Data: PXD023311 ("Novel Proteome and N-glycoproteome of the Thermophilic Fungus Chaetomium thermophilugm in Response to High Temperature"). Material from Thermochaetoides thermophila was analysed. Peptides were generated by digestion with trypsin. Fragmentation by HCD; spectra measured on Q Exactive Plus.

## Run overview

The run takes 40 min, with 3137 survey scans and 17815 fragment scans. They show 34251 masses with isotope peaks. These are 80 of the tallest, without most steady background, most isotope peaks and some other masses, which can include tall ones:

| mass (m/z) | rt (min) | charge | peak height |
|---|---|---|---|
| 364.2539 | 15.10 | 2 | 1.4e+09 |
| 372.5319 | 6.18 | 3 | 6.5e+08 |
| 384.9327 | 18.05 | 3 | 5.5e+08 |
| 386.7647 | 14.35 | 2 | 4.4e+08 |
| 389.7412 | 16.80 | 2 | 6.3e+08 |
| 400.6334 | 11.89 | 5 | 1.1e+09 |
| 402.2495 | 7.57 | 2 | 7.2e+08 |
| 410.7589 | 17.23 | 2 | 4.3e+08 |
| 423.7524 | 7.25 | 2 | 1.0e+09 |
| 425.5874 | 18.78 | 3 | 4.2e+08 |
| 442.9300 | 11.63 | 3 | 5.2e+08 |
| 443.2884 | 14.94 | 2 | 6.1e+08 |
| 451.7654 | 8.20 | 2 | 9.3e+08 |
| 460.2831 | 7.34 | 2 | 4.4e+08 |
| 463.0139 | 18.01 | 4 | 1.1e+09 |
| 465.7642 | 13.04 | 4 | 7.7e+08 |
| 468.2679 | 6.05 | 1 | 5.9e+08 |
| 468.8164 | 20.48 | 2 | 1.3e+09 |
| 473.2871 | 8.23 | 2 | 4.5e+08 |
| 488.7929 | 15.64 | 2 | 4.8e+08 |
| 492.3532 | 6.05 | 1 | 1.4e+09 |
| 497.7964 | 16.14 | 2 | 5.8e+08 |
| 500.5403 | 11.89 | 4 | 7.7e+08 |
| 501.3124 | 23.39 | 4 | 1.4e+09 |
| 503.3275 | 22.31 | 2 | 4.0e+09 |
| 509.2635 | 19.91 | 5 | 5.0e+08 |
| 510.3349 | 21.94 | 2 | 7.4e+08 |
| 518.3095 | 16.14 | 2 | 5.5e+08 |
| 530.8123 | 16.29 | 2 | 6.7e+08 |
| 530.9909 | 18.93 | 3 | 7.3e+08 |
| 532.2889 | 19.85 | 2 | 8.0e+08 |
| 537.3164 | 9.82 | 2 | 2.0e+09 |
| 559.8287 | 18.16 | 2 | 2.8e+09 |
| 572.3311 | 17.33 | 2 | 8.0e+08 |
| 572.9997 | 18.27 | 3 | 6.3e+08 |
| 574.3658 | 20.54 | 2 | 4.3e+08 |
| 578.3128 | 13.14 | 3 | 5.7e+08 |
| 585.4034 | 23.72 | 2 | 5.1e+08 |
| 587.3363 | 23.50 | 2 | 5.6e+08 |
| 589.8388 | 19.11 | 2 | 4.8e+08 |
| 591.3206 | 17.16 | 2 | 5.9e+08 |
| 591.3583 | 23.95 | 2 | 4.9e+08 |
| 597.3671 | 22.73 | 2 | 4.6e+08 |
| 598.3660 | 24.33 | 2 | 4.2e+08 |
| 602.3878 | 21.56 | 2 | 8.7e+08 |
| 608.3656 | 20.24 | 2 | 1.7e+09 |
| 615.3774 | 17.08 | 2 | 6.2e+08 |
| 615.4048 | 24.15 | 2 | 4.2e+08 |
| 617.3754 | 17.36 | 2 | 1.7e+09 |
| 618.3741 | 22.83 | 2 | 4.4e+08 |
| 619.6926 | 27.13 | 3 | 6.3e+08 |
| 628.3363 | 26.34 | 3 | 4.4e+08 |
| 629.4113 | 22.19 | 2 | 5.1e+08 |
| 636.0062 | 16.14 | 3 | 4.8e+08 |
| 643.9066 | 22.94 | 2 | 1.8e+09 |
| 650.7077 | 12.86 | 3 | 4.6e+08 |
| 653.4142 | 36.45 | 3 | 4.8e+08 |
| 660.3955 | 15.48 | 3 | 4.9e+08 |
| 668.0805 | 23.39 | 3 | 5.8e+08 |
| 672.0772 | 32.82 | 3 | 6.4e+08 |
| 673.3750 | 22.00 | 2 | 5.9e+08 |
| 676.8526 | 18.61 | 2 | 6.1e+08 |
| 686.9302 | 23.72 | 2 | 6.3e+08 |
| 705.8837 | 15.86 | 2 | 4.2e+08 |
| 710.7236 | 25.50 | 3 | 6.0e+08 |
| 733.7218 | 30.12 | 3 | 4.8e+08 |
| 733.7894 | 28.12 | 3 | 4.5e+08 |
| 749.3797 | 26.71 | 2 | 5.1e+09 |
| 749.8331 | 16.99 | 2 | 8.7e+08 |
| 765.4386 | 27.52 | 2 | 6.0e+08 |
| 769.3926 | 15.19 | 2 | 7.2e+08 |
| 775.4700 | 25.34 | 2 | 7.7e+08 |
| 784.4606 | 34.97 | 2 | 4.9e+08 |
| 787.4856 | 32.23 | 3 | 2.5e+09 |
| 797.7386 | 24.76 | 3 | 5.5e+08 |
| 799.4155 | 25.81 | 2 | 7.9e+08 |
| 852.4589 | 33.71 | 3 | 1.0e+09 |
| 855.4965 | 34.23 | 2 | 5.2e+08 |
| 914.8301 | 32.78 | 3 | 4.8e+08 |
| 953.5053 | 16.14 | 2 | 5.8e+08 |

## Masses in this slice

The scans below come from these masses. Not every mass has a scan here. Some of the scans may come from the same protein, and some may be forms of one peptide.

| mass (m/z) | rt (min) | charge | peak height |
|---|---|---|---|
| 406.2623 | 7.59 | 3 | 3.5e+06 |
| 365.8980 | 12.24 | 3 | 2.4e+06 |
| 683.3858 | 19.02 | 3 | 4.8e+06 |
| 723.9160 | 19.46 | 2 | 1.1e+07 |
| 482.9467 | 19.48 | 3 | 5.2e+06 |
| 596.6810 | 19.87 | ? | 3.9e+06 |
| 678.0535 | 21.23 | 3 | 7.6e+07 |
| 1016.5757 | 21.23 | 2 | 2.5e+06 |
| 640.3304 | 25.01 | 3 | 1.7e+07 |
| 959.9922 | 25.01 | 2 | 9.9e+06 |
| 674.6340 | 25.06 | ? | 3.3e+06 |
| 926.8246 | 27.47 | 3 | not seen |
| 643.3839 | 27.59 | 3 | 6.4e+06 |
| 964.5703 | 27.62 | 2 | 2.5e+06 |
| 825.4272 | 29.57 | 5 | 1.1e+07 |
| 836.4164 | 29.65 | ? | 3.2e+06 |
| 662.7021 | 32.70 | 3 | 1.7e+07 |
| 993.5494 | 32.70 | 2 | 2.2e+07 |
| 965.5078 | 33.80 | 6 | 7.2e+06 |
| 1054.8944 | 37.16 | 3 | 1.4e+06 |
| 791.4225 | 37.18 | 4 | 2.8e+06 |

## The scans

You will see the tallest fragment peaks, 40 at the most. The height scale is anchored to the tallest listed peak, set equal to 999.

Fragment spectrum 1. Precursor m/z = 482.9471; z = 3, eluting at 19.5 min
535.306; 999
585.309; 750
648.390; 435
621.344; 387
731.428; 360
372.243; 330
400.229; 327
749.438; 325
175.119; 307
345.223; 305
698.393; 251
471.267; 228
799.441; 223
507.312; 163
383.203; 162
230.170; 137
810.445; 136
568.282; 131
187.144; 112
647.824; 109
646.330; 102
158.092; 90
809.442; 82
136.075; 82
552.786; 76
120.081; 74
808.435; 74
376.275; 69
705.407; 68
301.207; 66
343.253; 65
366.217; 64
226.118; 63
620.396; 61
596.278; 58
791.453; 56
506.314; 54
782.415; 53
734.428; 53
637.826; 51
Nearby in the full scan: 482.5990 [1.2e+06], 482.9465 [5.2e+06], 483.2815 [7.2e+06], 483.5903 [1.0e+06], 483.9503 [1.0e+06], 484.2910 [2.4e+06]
Ion assignments:
mz,ion
175.119,y1
400.229,y3
471.267,y4
585.309,y5
698.393,y6
799.441,y7
301.207,b1
372.243,b2
535.306,b3
648.390,b4
749.438,b5
158.092,y1-NH3
383.203,y3-NH3
568.282,y5-NH3
782.415,y7-NH3
731.428,b5-H2O
507.312,a3
620.396,a4
226.118,internal-PQ
136.075,imm. Y
230.170,cleaved tag
Candidate: [TMT6plex]-AAYITLNAPQR, very high, 99%
Source protein: Enoyl-CoA hydratase domain-containing protein 3, mitochondrial (CTHT_0055670, G0SC26, Chaetomium thermophilum)

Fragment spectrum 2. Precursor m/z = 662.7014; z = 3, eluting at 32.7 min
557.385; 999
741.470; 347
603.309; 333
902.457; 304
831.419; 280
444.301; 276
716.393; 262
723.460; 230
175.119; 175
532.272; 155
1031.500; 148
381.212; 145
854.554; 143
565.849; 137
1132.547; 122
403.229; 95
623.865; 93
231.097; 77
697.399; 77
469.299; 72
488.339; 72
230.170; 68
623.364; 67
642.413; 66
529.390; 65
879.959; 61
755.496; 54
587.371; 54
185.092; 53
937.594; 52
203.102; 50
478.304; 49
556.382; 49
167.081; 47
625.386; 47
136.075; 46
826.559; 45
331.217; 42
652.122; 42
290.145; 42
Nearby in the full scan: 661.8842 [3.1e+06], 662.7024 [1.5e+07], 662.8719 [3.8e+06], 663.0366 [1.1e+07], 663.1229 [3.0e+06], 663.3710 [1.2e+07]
Ion assignments:
mz,ion
175.119,y1
290.145,y2
403.229,y3
532.272,y4
603.309,y5
716.393,y6
831.419,y7
902.457,y8
1031.500,y9
1132.547,y10
331.217,b1
444.301,b2
557.385,b3
741.470,b5
854.554,b6
723.460,b5-H2O
937.594,b7-H2O
529.390,a3
826.559,a6
167.081,internal-PS-H2O
185.092,internal-PS
203.102,internal-TE-CO
231.097,internal-TE
230.170,cleaved tag
Candidate: [TMT6plex]-TLIPSLTEADLAELDR, very high, 99%
Source protein: Carboxylic ester hydrolase (CTHT_0002330, G0RZB1, Chaetomium thermophilum)

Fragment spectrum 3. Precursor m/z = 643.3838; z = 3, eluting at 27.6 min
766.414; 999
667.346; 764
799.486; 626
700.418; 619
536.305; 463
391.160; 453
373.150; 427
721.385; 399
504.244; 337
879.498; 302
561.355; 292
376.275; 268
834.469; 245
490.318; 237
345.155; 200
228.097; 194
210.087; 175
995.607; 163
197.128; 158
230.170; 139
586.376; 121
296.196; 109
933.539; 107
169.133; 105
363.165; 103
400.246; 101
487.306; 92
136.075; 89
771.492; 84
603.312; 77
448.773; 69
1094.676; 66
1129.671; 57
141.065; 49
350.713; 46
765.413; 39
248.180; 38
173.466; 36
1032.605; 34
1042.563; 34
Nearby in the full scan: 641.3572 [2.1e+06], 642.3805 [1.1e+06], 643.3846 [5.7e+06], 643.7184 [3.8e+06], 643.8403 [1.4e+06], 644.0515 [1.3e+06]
Ion assignments:
mz,ion
376.275,y1
490.318,y2
561.355,y3
721.385,y4
834.469,y5
933.539,y6
1032.605,y7
487.306,b3
586.376,b4
700.418,b5
799.486,b6
995.607,b8
1094.676,b9
771.492,a6
169.133,internal-VP-CO
197.128,internal-VP
296.196,internal-VPV
230.170,cleaved tag
Candidate: [TMT6plex]-SLGVNVPVVLC[Carbamidomethyl]ANK[TMT6plex], very high, 99%
Source protein: Mitochondrial Rho GTPase (CTHT_0043990, G0S8Z5, Chaetomium thermophilum)

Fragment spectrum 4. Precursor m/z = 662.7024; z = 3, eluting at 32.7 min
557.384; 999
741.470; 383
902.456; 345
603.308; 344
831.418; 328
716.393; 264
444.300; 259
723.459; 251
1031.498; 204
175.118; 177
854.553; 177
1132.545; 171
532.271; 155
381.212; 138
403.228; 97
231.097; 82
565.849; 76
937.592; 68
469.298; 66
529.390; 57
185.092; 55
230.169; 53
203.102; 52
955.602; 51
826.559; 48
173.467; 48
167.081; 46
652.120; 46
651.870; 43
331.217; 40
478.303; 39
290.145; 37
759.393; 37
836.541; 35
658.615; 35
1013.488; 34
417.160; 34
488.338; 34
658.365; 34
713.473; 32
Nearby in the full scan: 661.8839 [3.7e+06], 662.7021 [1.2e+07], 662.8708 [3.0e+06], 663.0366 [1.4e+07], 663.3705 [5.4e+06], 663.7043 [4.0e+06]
The same precursor as scan 2 and at about the same time. Shared peaks include that scan's y3, y4, y5, y6, y7, y8, y9 and y10.
Ion assignments:
mz,ion
175.118,y1
290.145,y2
403.228,y3
532.271,y4
603.308,y5
716.393,y6
831.418,y7
902.456,y8
1031.498,y9
1132.545,y10
331.217,b1
444.300,b2
557.384,b3
741.470,b5
854.553,b6
955.602,b7
1013.488,y9-H2O
723.459,b5-H2O
836.541,b6-H2O
937.592,b7-H2O
529.390,a3
713.473,a5
826.559,a6
167.081,internal-PS-H2O
185.092,internal-PS
203.102,internal-TE-CO
231.097,internal-TE
417.160,internal-TEAD
230.169,cleaved tag
Candidate: [TMT6plex]-TLIPSLTEADLAELDR, very high, 99%
Source protein: Carboxylic ester hydrolase (CTHT_0002330, G0RZB1, Chaetomium thermophilum)

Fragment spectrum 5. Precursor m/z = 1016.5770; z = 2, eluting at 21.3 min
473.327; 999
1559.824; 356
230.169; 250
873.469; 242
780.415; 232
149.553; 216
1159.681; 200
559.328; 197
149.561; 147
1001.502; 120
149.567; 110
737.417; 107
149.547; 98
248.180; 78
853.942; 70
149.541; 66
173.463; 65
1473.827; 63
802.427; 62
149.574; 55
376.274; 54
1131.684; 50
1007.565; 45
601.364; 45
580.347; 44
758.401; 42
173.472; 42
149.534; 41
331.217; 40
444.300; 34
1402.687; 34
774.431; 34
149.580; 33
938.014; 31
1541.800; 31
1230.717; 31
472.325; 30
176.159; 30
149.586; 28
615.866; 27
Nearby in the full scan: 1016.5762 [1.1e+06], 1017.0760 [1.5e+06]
Ion assignments:
mz,ion
376.274,y1
473.327,y2
873.469,y6
1230.717,y7
615.866,y7^2
1473.827,y9
737.417,y9^2
331.217,b1
444.300,b2
559.328,b3
802.427,b5
1159.681,b6
580.347,b6^2
1559.824,b10
780.415,b10^2
758.401,y5-H2O
1541.800,b10-H2O
774.431,a5
1131.684,a6
1007.565,precursor-H2O^2
601.364,internal-GWK[TMT6plex]
230.169,cleaved tag
Candidate: [TMT6plex]-TIDGWK[TMT6plex]PGMDPK[TMT6plex], very high, 99%
Source protein: Delta(24(24(1)))-sterol reductase (CTHT_0066940, G0SGN2, Chaetomium thermophilum)

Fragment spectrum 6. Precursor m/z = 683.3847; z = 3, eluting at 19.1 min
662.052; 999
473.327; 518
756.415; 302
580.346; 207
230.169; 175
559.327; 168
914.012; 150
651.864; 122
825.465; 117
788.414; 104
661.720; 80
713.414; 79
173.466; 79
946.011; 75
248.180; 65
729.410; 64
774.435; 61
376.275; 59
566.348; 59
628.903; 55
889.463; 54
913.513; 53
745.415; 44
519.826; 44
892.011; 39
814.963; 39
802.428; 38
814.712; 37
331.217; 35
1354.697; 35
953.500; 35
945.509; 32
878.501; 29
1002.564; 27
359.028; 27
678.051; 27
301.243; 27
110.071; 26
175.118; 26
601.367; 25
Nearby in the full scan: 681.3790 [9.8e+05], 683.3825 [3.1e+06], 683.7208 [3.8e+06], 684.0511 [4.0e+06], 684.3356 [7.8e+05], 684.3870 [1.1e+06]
Relative to scan 5, the neutral mass is about 15.99 Da heavier. Shared peaks include that scan's b1, b3, b5, b6^2, y1 and y2. Shifted by that mass, divided by the ion's charge: scan 5's b10^2 to 788.414, y6 to 889.463, y9^2 to 745.415.
Ion assignments:
mz,ion
376.275,y1
473.327,y2
889.463,y6
745.415,y9^2
331.217,b1
559.327,b3
802.428,b5
580.346,b6^2
788.414,b10^2
825.465,y6-CH4SO
713.414,y9-CH4SO^2
774.435,a5
662.052,precursor-CH4SO^3
601.367,internal-GWK[TMT6plex]
230.169,cleaved tag
Candidate: [TMT6plex]-TIDGWK[TMT6plex]PGM[Oxidation]DPK[TMT6plex], very high, 98%
Source protein: Delta(24(24(1)))-sterol reductase (CTHT_0066940, G0SGN2, Chaetomium thermophilum)

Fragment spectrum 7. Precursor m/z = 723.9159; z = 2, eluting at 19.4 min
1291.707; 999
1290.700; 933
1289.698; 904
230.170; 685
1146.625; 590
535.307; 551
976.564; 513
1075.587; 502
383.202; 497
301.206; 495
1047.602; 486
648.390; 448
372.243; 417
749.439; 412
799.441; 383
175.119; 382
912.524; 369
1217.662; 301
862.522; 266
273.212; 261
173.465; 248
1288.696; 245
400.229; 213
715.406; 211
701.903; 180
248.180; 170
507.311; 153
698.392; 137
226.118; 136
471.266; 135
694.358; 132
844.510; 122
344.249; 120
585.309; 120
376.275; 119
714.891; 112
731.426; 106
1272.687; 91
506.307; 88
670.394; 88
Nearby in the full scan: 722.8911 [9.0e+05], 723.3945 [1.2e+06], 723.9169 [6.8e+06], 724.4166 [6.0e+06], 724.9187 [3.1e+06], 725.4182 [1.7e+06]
The same neutral mass as scan 1, in a different charge state and at about the same time. Shared peaks include that scan's b4, b5, y1, y3, y4, y5, y6 and y7.
Ion assignments:
mz,ion
175.119,y1
400.229,y3
471.266,y4
585.309,y5
698.392,y6
799.441,y7
912.524,y8
1075.587,y9
1146.625,y10
301.206,b1
372.243,b2
535.307,b3
648.390,b4
749.439,b5
862.522,b6
976.564,b7
1047.602,b8
383.202,y3-NH3
731.426,b5-H2O
844.510,b6-H2O
273.212,a1
344.249,a2
507.311,a3
715.406,precursor-NH3^2
226.118,internal-PQ
230.170,cleaved tag
Candidate: [TMT6plex]-AAYITLNAPQR, very high, 99%
Source protein: Enoyl-CoA hydratase domain-containing protein 3, mitochondrial (CTHT_0055670, G0SC26, Chaetomium thermophilum)

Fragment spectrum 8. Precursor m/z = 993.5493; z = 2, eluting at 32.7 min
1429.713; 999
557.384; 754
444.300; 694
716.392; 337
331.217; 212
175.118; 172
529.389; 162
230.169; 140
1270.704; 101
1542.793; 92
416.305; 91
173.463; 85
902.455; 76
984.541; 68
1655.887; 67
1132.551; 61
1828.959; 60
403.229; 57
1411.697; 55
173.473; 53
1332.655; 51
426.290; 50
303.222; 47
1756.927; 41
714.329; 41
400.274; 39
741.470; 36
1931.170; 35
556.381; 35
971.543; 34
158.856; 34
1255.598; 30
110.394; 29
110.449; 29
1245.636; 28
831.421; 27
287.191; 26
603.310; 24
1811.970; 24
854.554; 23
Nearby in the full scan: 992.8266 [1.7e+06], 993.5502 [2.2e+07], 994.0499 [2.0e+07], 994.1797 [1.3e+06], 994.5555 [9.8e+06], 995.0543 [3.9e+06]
Same neutral mass as scan 4, at another charge and at about the same time. Recurring here: that scan's b6, y1, y3, y5, y6, y7, y8 and y10.
Ion assignments:
mz,ion
175.118,y1
403.229,y3
603.310,y5
716.392,y6
831.421,y7
902.455,y8
1132.551,y10
1245.636,y11
1332.655,y12
1429.713,y13
1542.793,y14
1655.887,y15
331.217,b1
444.300,b2
557.384,b3
741.470,b5
854.554,b6
1270.704,b10
1811.970,b15
1411.697,y13-H2O
426.290,b2-H2O
303.222,a1
416.305,a2
529.389,a3
984.541,precursor-H2O^2
230.169,cleaved tag
Candidate: [TMT6plex]-TLIPSLTEADLAELDR, very high, 99%
Source protein: Carboxylic ester hydrolase (CTHT_0002330, G0RZB1, Chaetomium thermophilum)

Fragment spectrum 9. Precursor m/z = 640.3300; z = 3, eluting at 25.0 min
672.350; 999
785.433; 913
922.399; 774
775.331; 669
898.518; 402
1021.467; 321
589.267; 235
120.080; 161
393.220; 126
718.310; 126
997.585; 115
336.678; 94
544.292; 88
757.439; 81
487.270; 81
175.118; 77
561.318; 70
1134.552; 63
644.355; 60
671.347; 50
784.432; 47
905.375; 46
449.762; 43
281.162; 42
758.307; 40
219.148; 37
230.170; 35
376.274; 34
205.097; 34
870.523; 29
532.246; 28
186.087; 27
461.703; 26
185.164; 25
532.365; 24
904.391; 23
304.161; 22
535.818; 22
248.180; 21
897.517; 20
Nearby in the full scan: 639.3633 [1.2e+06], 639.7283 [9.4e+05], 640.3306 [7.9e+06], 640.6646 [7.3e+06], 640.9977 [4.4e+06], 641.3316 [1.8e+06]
Ion assignments:
mz,ion
175.118,y1
304.161,y2
532.246,y4
589.267,y5
718.310,y6
775.331,y7
922.399,y8
461.703,y8^2
1021.467,y9
1134.552,y10
487.270,b3
544.292,b4
672.350,b5
785.433,b6
898.518,b7
997.585,b8
758.307,y7-NH3
904.391,y8-H2O
905.375,y8-NH3
644.355,a5
757.439,a6
870.523,a7
186.087,internal-GQ
205.097,internal-FG
120.080,imm. F
230.170,cleaved tag
Candidate: [TMT6plex]-EGAGQLLVFGEGNNER, very high, 99%
Source protein: Carboxylic ester hydrolase (CTHT_0002330, G0RZB1, Chaetomium thermophilum)

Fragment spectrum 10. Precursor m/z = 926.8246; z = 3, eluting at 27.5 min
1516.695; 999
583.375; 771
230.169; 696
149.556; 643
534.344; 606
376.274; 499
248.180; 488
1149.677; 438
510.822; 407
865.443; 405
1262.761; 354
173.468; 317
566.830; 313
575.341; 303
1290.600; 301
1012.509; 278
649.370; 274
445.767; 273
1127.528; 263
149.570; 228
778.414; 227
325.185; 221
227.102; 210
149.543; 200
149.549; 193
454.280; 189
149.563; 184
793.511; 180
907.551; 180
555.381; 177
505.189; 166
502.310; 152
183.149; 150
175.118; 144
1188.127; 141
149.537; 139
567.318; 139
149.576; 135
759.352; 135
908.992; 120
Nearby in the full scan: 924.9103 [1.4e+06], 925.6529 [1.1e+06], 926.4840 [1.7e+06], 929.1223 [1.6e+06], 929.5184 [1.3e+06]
Ion assignments:
mz,ion
376.274,y1
534.344,y3
649.370,y4
325.185,y4^2
778.414,y5
865.443,y6
1012.509,y7
1127.528,y8
1290.600,y9
1516.695,y11
583.375,b4
793.511,b6
907.551,b7
454.280,b7^2
510.822,b8^2
1149.677,b9
575.341,b9^2
1262.761,b10
445.767,b7-NH3^2
502.310,b8-NH3^2
566.830,b9-NH3^2
555.381,a4
227.102,internal-PE
505.189,internal-PEYD
230.169,cleaved tag
Candidate: K[TMT6plex]GPAPLNLEIPEYDFSEDGTK[TMT6plex], moderate, 80% / [TMT6plex]-KGPAPLNLEIPEYDFSEDGTK[TMT6plex], very low, 15%
Too few site-determining ions to place the modification firmly.
Source protein: Cytochrome b-c1 complex subunit Rieske, mitochondrial (CTHT_0036520, G0S7E0, Chaetomium thermophilum)

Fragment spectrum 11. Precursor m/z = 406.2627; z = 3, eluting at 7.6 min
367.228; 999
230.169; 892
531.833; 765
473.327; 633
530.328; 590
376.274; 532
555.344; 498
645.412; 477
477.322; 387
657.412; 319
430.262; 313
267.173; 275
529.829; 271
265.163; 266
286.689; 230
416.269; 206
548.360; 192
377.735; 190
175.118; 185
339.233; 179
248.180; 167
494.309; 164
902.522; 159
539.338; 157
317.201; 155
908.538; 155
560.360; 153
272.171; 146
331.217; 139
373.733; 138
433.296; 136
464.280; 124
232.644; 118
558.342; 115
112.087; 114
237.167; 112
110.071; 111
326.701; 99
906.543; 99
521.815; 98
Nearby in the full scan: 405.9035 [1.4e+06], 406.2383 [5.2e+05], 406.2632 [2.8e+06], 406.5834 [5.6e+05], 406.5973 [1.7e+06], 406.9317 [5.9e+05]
Ion assignments:
mz,ion
376.274,y1
477.322,y2
548.360,y3
645.412,y4
317.201,b1
416.269,b2
286.689,b3^2
555.344,b3-NH3
326.701,b4-NH3^2
112.087,imm. R-NH3
230.169,cleaved tag
Candidate: [TMT6plex]-SVRPATK[TMT6plex], very high, 99%
Source protein: Ribosome biogenesis protein YTM1 (YTM1, G0SFB5, Chaetomium thermophilum)

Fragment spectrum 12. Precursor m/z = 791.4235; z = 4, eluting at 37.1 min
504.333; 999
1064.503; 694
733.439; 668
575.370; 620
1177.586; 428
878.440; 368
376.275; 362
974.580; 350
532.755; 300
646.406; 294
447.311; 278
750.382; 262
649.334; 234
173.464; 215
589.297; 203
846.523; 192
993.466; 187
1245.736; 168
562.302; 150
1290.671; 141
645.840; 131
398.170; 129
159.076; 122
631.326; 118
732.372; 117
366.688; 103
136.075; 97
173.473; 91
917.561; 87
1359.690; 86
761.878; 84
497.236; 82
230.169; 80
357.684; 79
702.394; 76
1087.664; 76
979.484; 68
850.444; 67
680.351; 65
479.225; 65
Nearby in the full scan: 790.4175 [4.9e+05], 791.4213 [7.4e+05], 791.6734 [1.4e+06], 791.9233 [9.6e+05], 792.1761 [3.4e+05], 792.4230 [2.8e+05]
Ion assignments:
mz,ion
376.275,y1
447.311,y2
504.333,y3
575.370,y4
646.406,y5
733.439,y6
846.523,y7
917.561,y8
974.580,y9
1087.664,y10
1245.736,y12
562.302,b4
649.334,b5
750.382,b6
878.440,b7
993.466,b8
1064.503,b9
1177.586,b10
1290.671,b11
631.326,b5-H2O
732.372,b6-H2O
1359.690,b12-H2O
850.444,a7
159.076,internal-GT
398.170,internal-SYF
136.075,imm. Y
230.169,cleaved tag
Candidate: [TMT6plex]-TSGSSTQN[Deamidated]ALISYFMVGTLGAISAAGAK[TMT6plex], very high, 98%
Source protein: Cytochrome b-c1 complex subunit Rieske, mitochondrial (CTHT_0036520, G0S7E0, Chaetomium thermophilum)

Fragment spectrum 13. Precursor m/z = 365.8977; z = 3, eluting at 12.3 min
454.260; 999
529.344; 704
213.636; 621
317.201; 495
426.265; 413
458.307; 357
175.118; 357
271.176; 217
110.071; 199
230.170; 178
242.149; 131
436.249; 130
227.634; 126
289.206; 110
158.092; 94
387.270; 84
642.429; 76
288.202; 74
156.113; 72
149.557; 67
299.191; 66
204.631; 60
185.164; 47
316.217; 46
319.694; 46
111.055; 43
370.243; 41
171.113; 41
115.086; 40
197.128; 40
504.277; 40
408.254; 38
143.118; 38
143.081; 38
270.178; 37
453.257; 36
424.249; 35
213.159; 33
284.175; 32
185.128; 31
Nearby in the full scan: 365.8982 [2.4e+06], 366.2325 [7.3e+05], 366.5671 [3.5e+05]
Ion assignments:
mz,ion
175.118,y1
288.202,y2
387.270,y3
458.307,y4
529.344,y5
642.429,y6
317.201,b1
454.260,b2
227.634,b2^2
284.175,b3^2
319.694,b4^2
158.092,y1-NH3
271.176,y2-NH3
370.243,y3-NH3
436.249,b2-H2O
289.206,a1
426.265,a2
115.086,internal-AA-CO
143.081,internal-AA
143.118,internal-AV-CO
171.113,internal-AV
185.128,internal-IA
185.164,internal-VL-CO
213.159,internal-VL
242.149,internal-AAV
110.071,imm. H
230.170,cleaved tag
Candidate: [TMT6plex]-SHIAAVLR, very high, 99%
Source protein: Conserved oligomeric Golgi complex subunit 1 (CTHT_0025570, G0S605, Chaetomium thermophilum)

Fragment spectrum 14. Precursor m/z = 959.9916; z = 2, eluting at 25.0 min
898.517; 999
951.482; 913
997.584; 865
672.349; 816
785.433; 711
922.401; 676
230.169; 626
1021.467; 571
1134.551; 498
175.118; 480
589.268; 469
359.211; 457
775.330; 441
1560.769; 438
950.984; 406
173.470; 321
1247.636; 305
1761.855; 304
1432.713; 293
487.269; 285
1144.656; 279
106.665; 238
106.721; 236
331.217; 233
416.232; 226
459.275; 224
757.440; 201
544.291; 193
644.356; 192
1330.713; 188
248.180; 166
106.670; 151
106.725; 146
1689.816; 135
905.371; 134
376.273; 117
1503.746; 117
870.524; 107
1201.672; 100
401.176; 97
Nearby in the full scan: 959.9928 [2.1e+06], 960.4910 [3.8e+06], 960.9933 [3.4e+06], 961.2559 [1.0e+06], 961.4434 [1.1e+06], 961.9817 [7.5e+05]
The same neutral mass as scan 9, at another charge and at about the same time. Recurring here: that scan's b7, b8, y1, y5, y7, y8, y9 and y10.
Ion assignments:
mz,ion
175.118,y1
589.268,y5
775.330,y7
922.401,y8
1021.467,y9
1134.551,y10
1247.636,y11
1432.713,y13
1503.746,y14
1560.769,y15
359.211,b1
416.232,b2
487.269,b3
544.291,b4
672.349,b5
785.433,b6
898.517,b7
997.584,b8
1144.656,b9
1201.672,b10
1330.713,b11
401.176,y3-NH3
905.371,y8-NH3
331.217,a1
459.275,a3
644.356,a5
757.440,a6
870.524,a7
950.984,precursor-H2O^2
951.482,precursor-NH3^2
230.169,cleaved tag
Candidate: [TMT6plex]-EGAGQLLVFGEGNNER, very high, 99%
Source protein: Carboxylic ester hydrolase (CTHT_0002330, G0RZB1, Chaetomium thermophilum)

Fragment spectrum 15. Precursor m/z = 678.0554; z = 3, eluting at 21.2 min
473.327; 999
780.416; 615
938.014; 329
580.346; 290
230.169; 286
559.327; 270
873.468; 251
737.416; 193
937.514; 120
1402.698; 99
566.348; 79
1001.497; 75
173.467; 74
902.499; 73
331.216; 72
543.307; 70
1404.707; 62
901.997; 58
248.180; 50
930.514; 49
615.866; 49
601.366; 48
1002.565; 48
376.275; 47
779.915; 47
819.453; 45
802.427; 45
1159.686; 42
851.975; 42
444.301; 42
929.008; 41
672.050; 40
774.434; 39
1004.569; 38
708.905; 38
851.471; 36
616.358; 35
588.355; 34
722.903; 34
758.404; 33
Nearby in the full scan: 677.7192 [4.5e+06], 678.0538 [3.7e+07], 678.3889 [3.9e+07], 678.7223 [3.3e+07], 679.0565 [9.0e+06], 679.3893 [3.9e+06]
The same neutral mass as scan 5, in a different charge state and at about the same time. The peaks in common include scan 5's b6, b6^2, b10^2, y1, y2, y6, y7^2 and y9^2.
Ion assignments:
mz,ion
376.275,y1
473.327,y2
588.355,y3
873.468,y6
615.866,y7^2
708.905,y8^2
737.416,y9^2
851.471,y11^2
331.216,b1
444.301,b2
559.327,b3
802.427,b5
1159.686,b6
580.346,b6^2
722.903,b9^2
780.416,b10^2
758.404,y5-H2O
774.434,a5
672.050,precursor-H2O^3
601.366,internal-GWK[TMT6plex]
230.169,cleaved tag
851.975,y11^2 iso1
Candidate: [TMT6plex]-TIDGWK[TMT6plex]PGMDPK[TMT6plex], very high, 99%
Source protein: Delta(24(24(1)))-sterol reductase (CTHT_0066940, G0SGN2, Chaetomium thermophilum)

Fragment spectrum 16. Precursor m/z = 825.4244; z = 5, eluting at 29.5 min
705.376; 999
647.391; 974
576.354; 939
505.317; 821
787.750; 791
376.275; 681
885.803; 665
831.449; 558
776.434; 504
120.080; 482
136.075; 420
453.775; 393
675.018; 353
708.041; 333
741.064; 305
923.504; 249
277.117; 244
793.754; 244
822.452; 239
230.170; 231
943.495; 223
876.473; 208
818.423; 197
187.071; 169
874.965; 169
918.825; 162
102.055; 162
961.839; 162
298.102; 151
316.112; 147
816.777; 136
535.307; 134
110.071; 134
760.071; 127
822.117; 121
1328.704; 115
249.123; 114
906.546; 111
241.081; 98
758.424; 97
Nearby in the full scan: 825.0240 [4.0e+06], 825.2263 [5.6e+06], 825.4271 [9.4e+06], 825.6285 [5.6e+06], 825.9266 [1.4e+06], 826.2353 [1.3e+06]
Ion assignments:
mz,ion
376.275,y1
505.317,y2
576.354,y3
647.391,y4
776.434,y5
923.504,y6
906.546,b4
453.775,b4^2
535.307,b5^2
705.376,b9^2
818.423,b11^2
874.965,b12^2
943.495,b13^2
675.018,b14^3
708.041,b15^3
741.064,b16^3
760.071,b17^3
793.754,b18^3
831.449,b19^3
885.803,b20^3
918.825,b21^3
961.839,b22^3
758.424,y5-H2O
187.071,internal-EG
249.123,internal-EF-CO
277.117,internal-EF
298.102,internal-EEG-H2O
316.112,internal-EEG
102.055,imm. E
110.071,imm. H
120.080,imm. F
136.075,imm. Y
230.170,cleaved tag
Candidate: [TMT6plex]-K[TMT6plex]FGDYPAGDPELHHVVGTLYVEEGEFEAAEK[TMT6plex] isolated at M+2, very high, 99%
Source protein: Uncharacterized protein (CTHT_0028730, G0S7T3, Chaetomium thermophilum)

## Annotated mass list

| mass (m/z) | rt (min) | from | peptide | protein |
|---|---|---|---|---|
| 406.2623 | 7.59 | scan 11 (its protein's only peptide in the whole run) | [TMT6plex]-SVRPATK[TMT6plex] | YTM1 (rests on one peptide) |
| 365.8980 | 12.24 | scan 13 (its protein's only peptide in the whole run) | [TMT6plex]-SHIAAVLR | Conserved oligomeric Golgi complex subunit 1 (G0S605) (rests on one peptide) |
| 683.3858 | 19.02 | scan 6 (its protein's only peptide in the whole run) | [TMT6plex]-TIDGWK[TMT6plex]PGM[Oxidation]DPK[TMT6plex] | Delta(24(24(1)))-sterol reductase (G0SGN2) (rests on one peptide) |
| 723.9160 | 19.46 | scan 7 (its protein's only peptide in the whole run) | [TMT6plex]-AAYITLNAPQR | Enoyl-CoA hydratase domain-containing protein 3, mitochondrial (G0SC26) (rests on one peptide) |
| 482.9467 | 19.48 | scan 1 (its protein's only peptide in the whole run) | [TMT6plex]-AAYITLNAPQR | Enoyl-CoA hydratase domain-containing protein 3, mitochondrial (G0SC26) (rests on one peptide) |
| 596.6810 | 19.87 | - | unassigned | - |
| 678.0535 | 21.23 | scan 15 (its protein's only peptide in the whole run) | [TMT6plex]-TIDGWK[TMT6plex]PGMDPK[TMT6plex] | Delta(24(24(1)))-sterol reductase (G0SGN2) (rests on one peptide) |
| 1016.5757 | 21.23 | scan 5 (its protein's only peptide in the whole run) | [TMT6plex]-TIDGWK[TMT6plex]PGMDPK[TMT6plex] | Delta(24(24(1)))-sterol reductase (G0SGN2) (rests on one peptide) |
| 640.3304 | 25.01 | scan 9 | [TMT6plex]-EGAGQLLVFGEGNNER | Carboxylic ester hydrolase (G0RZB1) |
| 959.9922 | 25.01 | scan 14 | [TMT6plex]-EGAGQLLVFGEGNNER | Carboxylic ester hydrolase (G0RZB1) |
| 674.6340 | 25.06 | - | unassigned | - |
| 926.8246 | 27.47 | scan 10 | K[TMT6plex]GPAPLNLEIPEYDFSEDGTK[TMT6plex] (site uncertain) | Cytochrome b-c1 complex subunit Rieske, mitochondrial (G0S7E0) |
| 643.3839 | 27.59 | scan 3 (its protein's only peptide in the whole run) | [TMT6plex]-SLGVNVPVVLC[Carbamidomethyl]ANK[TMT6plex] | Mitochondrial Rho GTPase (G0S8Z5) (rests on one peptide) |
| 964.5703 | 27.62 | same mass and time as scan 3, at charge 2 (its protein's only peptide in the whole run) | [TMT6plex]-SLGVNVPVVLC[Carbamidomethyl]ANK[TMT6plex] | Mitochondrial Rho GTPase (G0S8Z5) (rests on one peptide) |
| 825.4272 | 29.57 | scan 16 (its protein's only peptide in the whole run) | [TMT6plex]-K[TMT6plex]FGDYPAGDPELHHVVGTLYVEEGEFEAAEK[TMT6plex] isolated at M+2 | Uncharacterized protein (G0S7T3) (rests on one peptide) |
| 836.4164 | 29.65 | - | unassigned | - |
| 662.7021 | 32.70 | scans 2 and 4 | [TMT6plex]-TLIPSLTEADLAELDR | Carboxylic ester hydrolase (G0RZB1) |
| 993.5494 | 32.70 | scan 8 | [TMT6plex]-TLIPSLTEADLAELDR | Carboxylic ester hydrolase (G0RZB1) |
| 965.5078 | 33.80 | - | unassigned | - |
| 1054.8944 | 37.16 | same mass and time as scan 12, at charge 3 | [TMT6plex]-TSGSSTQN[Deamidated]ALISYFMVGTLGAISAAGAK[TMT6plex] | Cytochrome b-c1 complex subunit Rieske, mitochondrial (G0S7E0) |
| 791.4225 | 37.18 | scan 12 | [TMT6plex]-TSGSSTQN[Deamidated]ALISYFMVGTLGAISAAGAK[TMT6plex] | Cytochrome b-c1 complex subunit Rieske, mitochondrial (G0S7E0) |

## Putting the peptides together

- Scans 2, 4, 8, 9 and 14: 2 peptides of Carboxylic ester hydrolase (CTHT_0002330, G0RZB1, Chaetomium thermophilum). These scans cover residues 381-396 and 530-545 of its 653 residues.
- Scans 10 and 12: 2 peptides of Cytochrome b-c1 complex subunit Rieske, mitochondrial (CTHT_0036520, G0S7E0, Chaetomium thermophilum). These scans cover residues 63-90 and 211-231 of its 235 residues.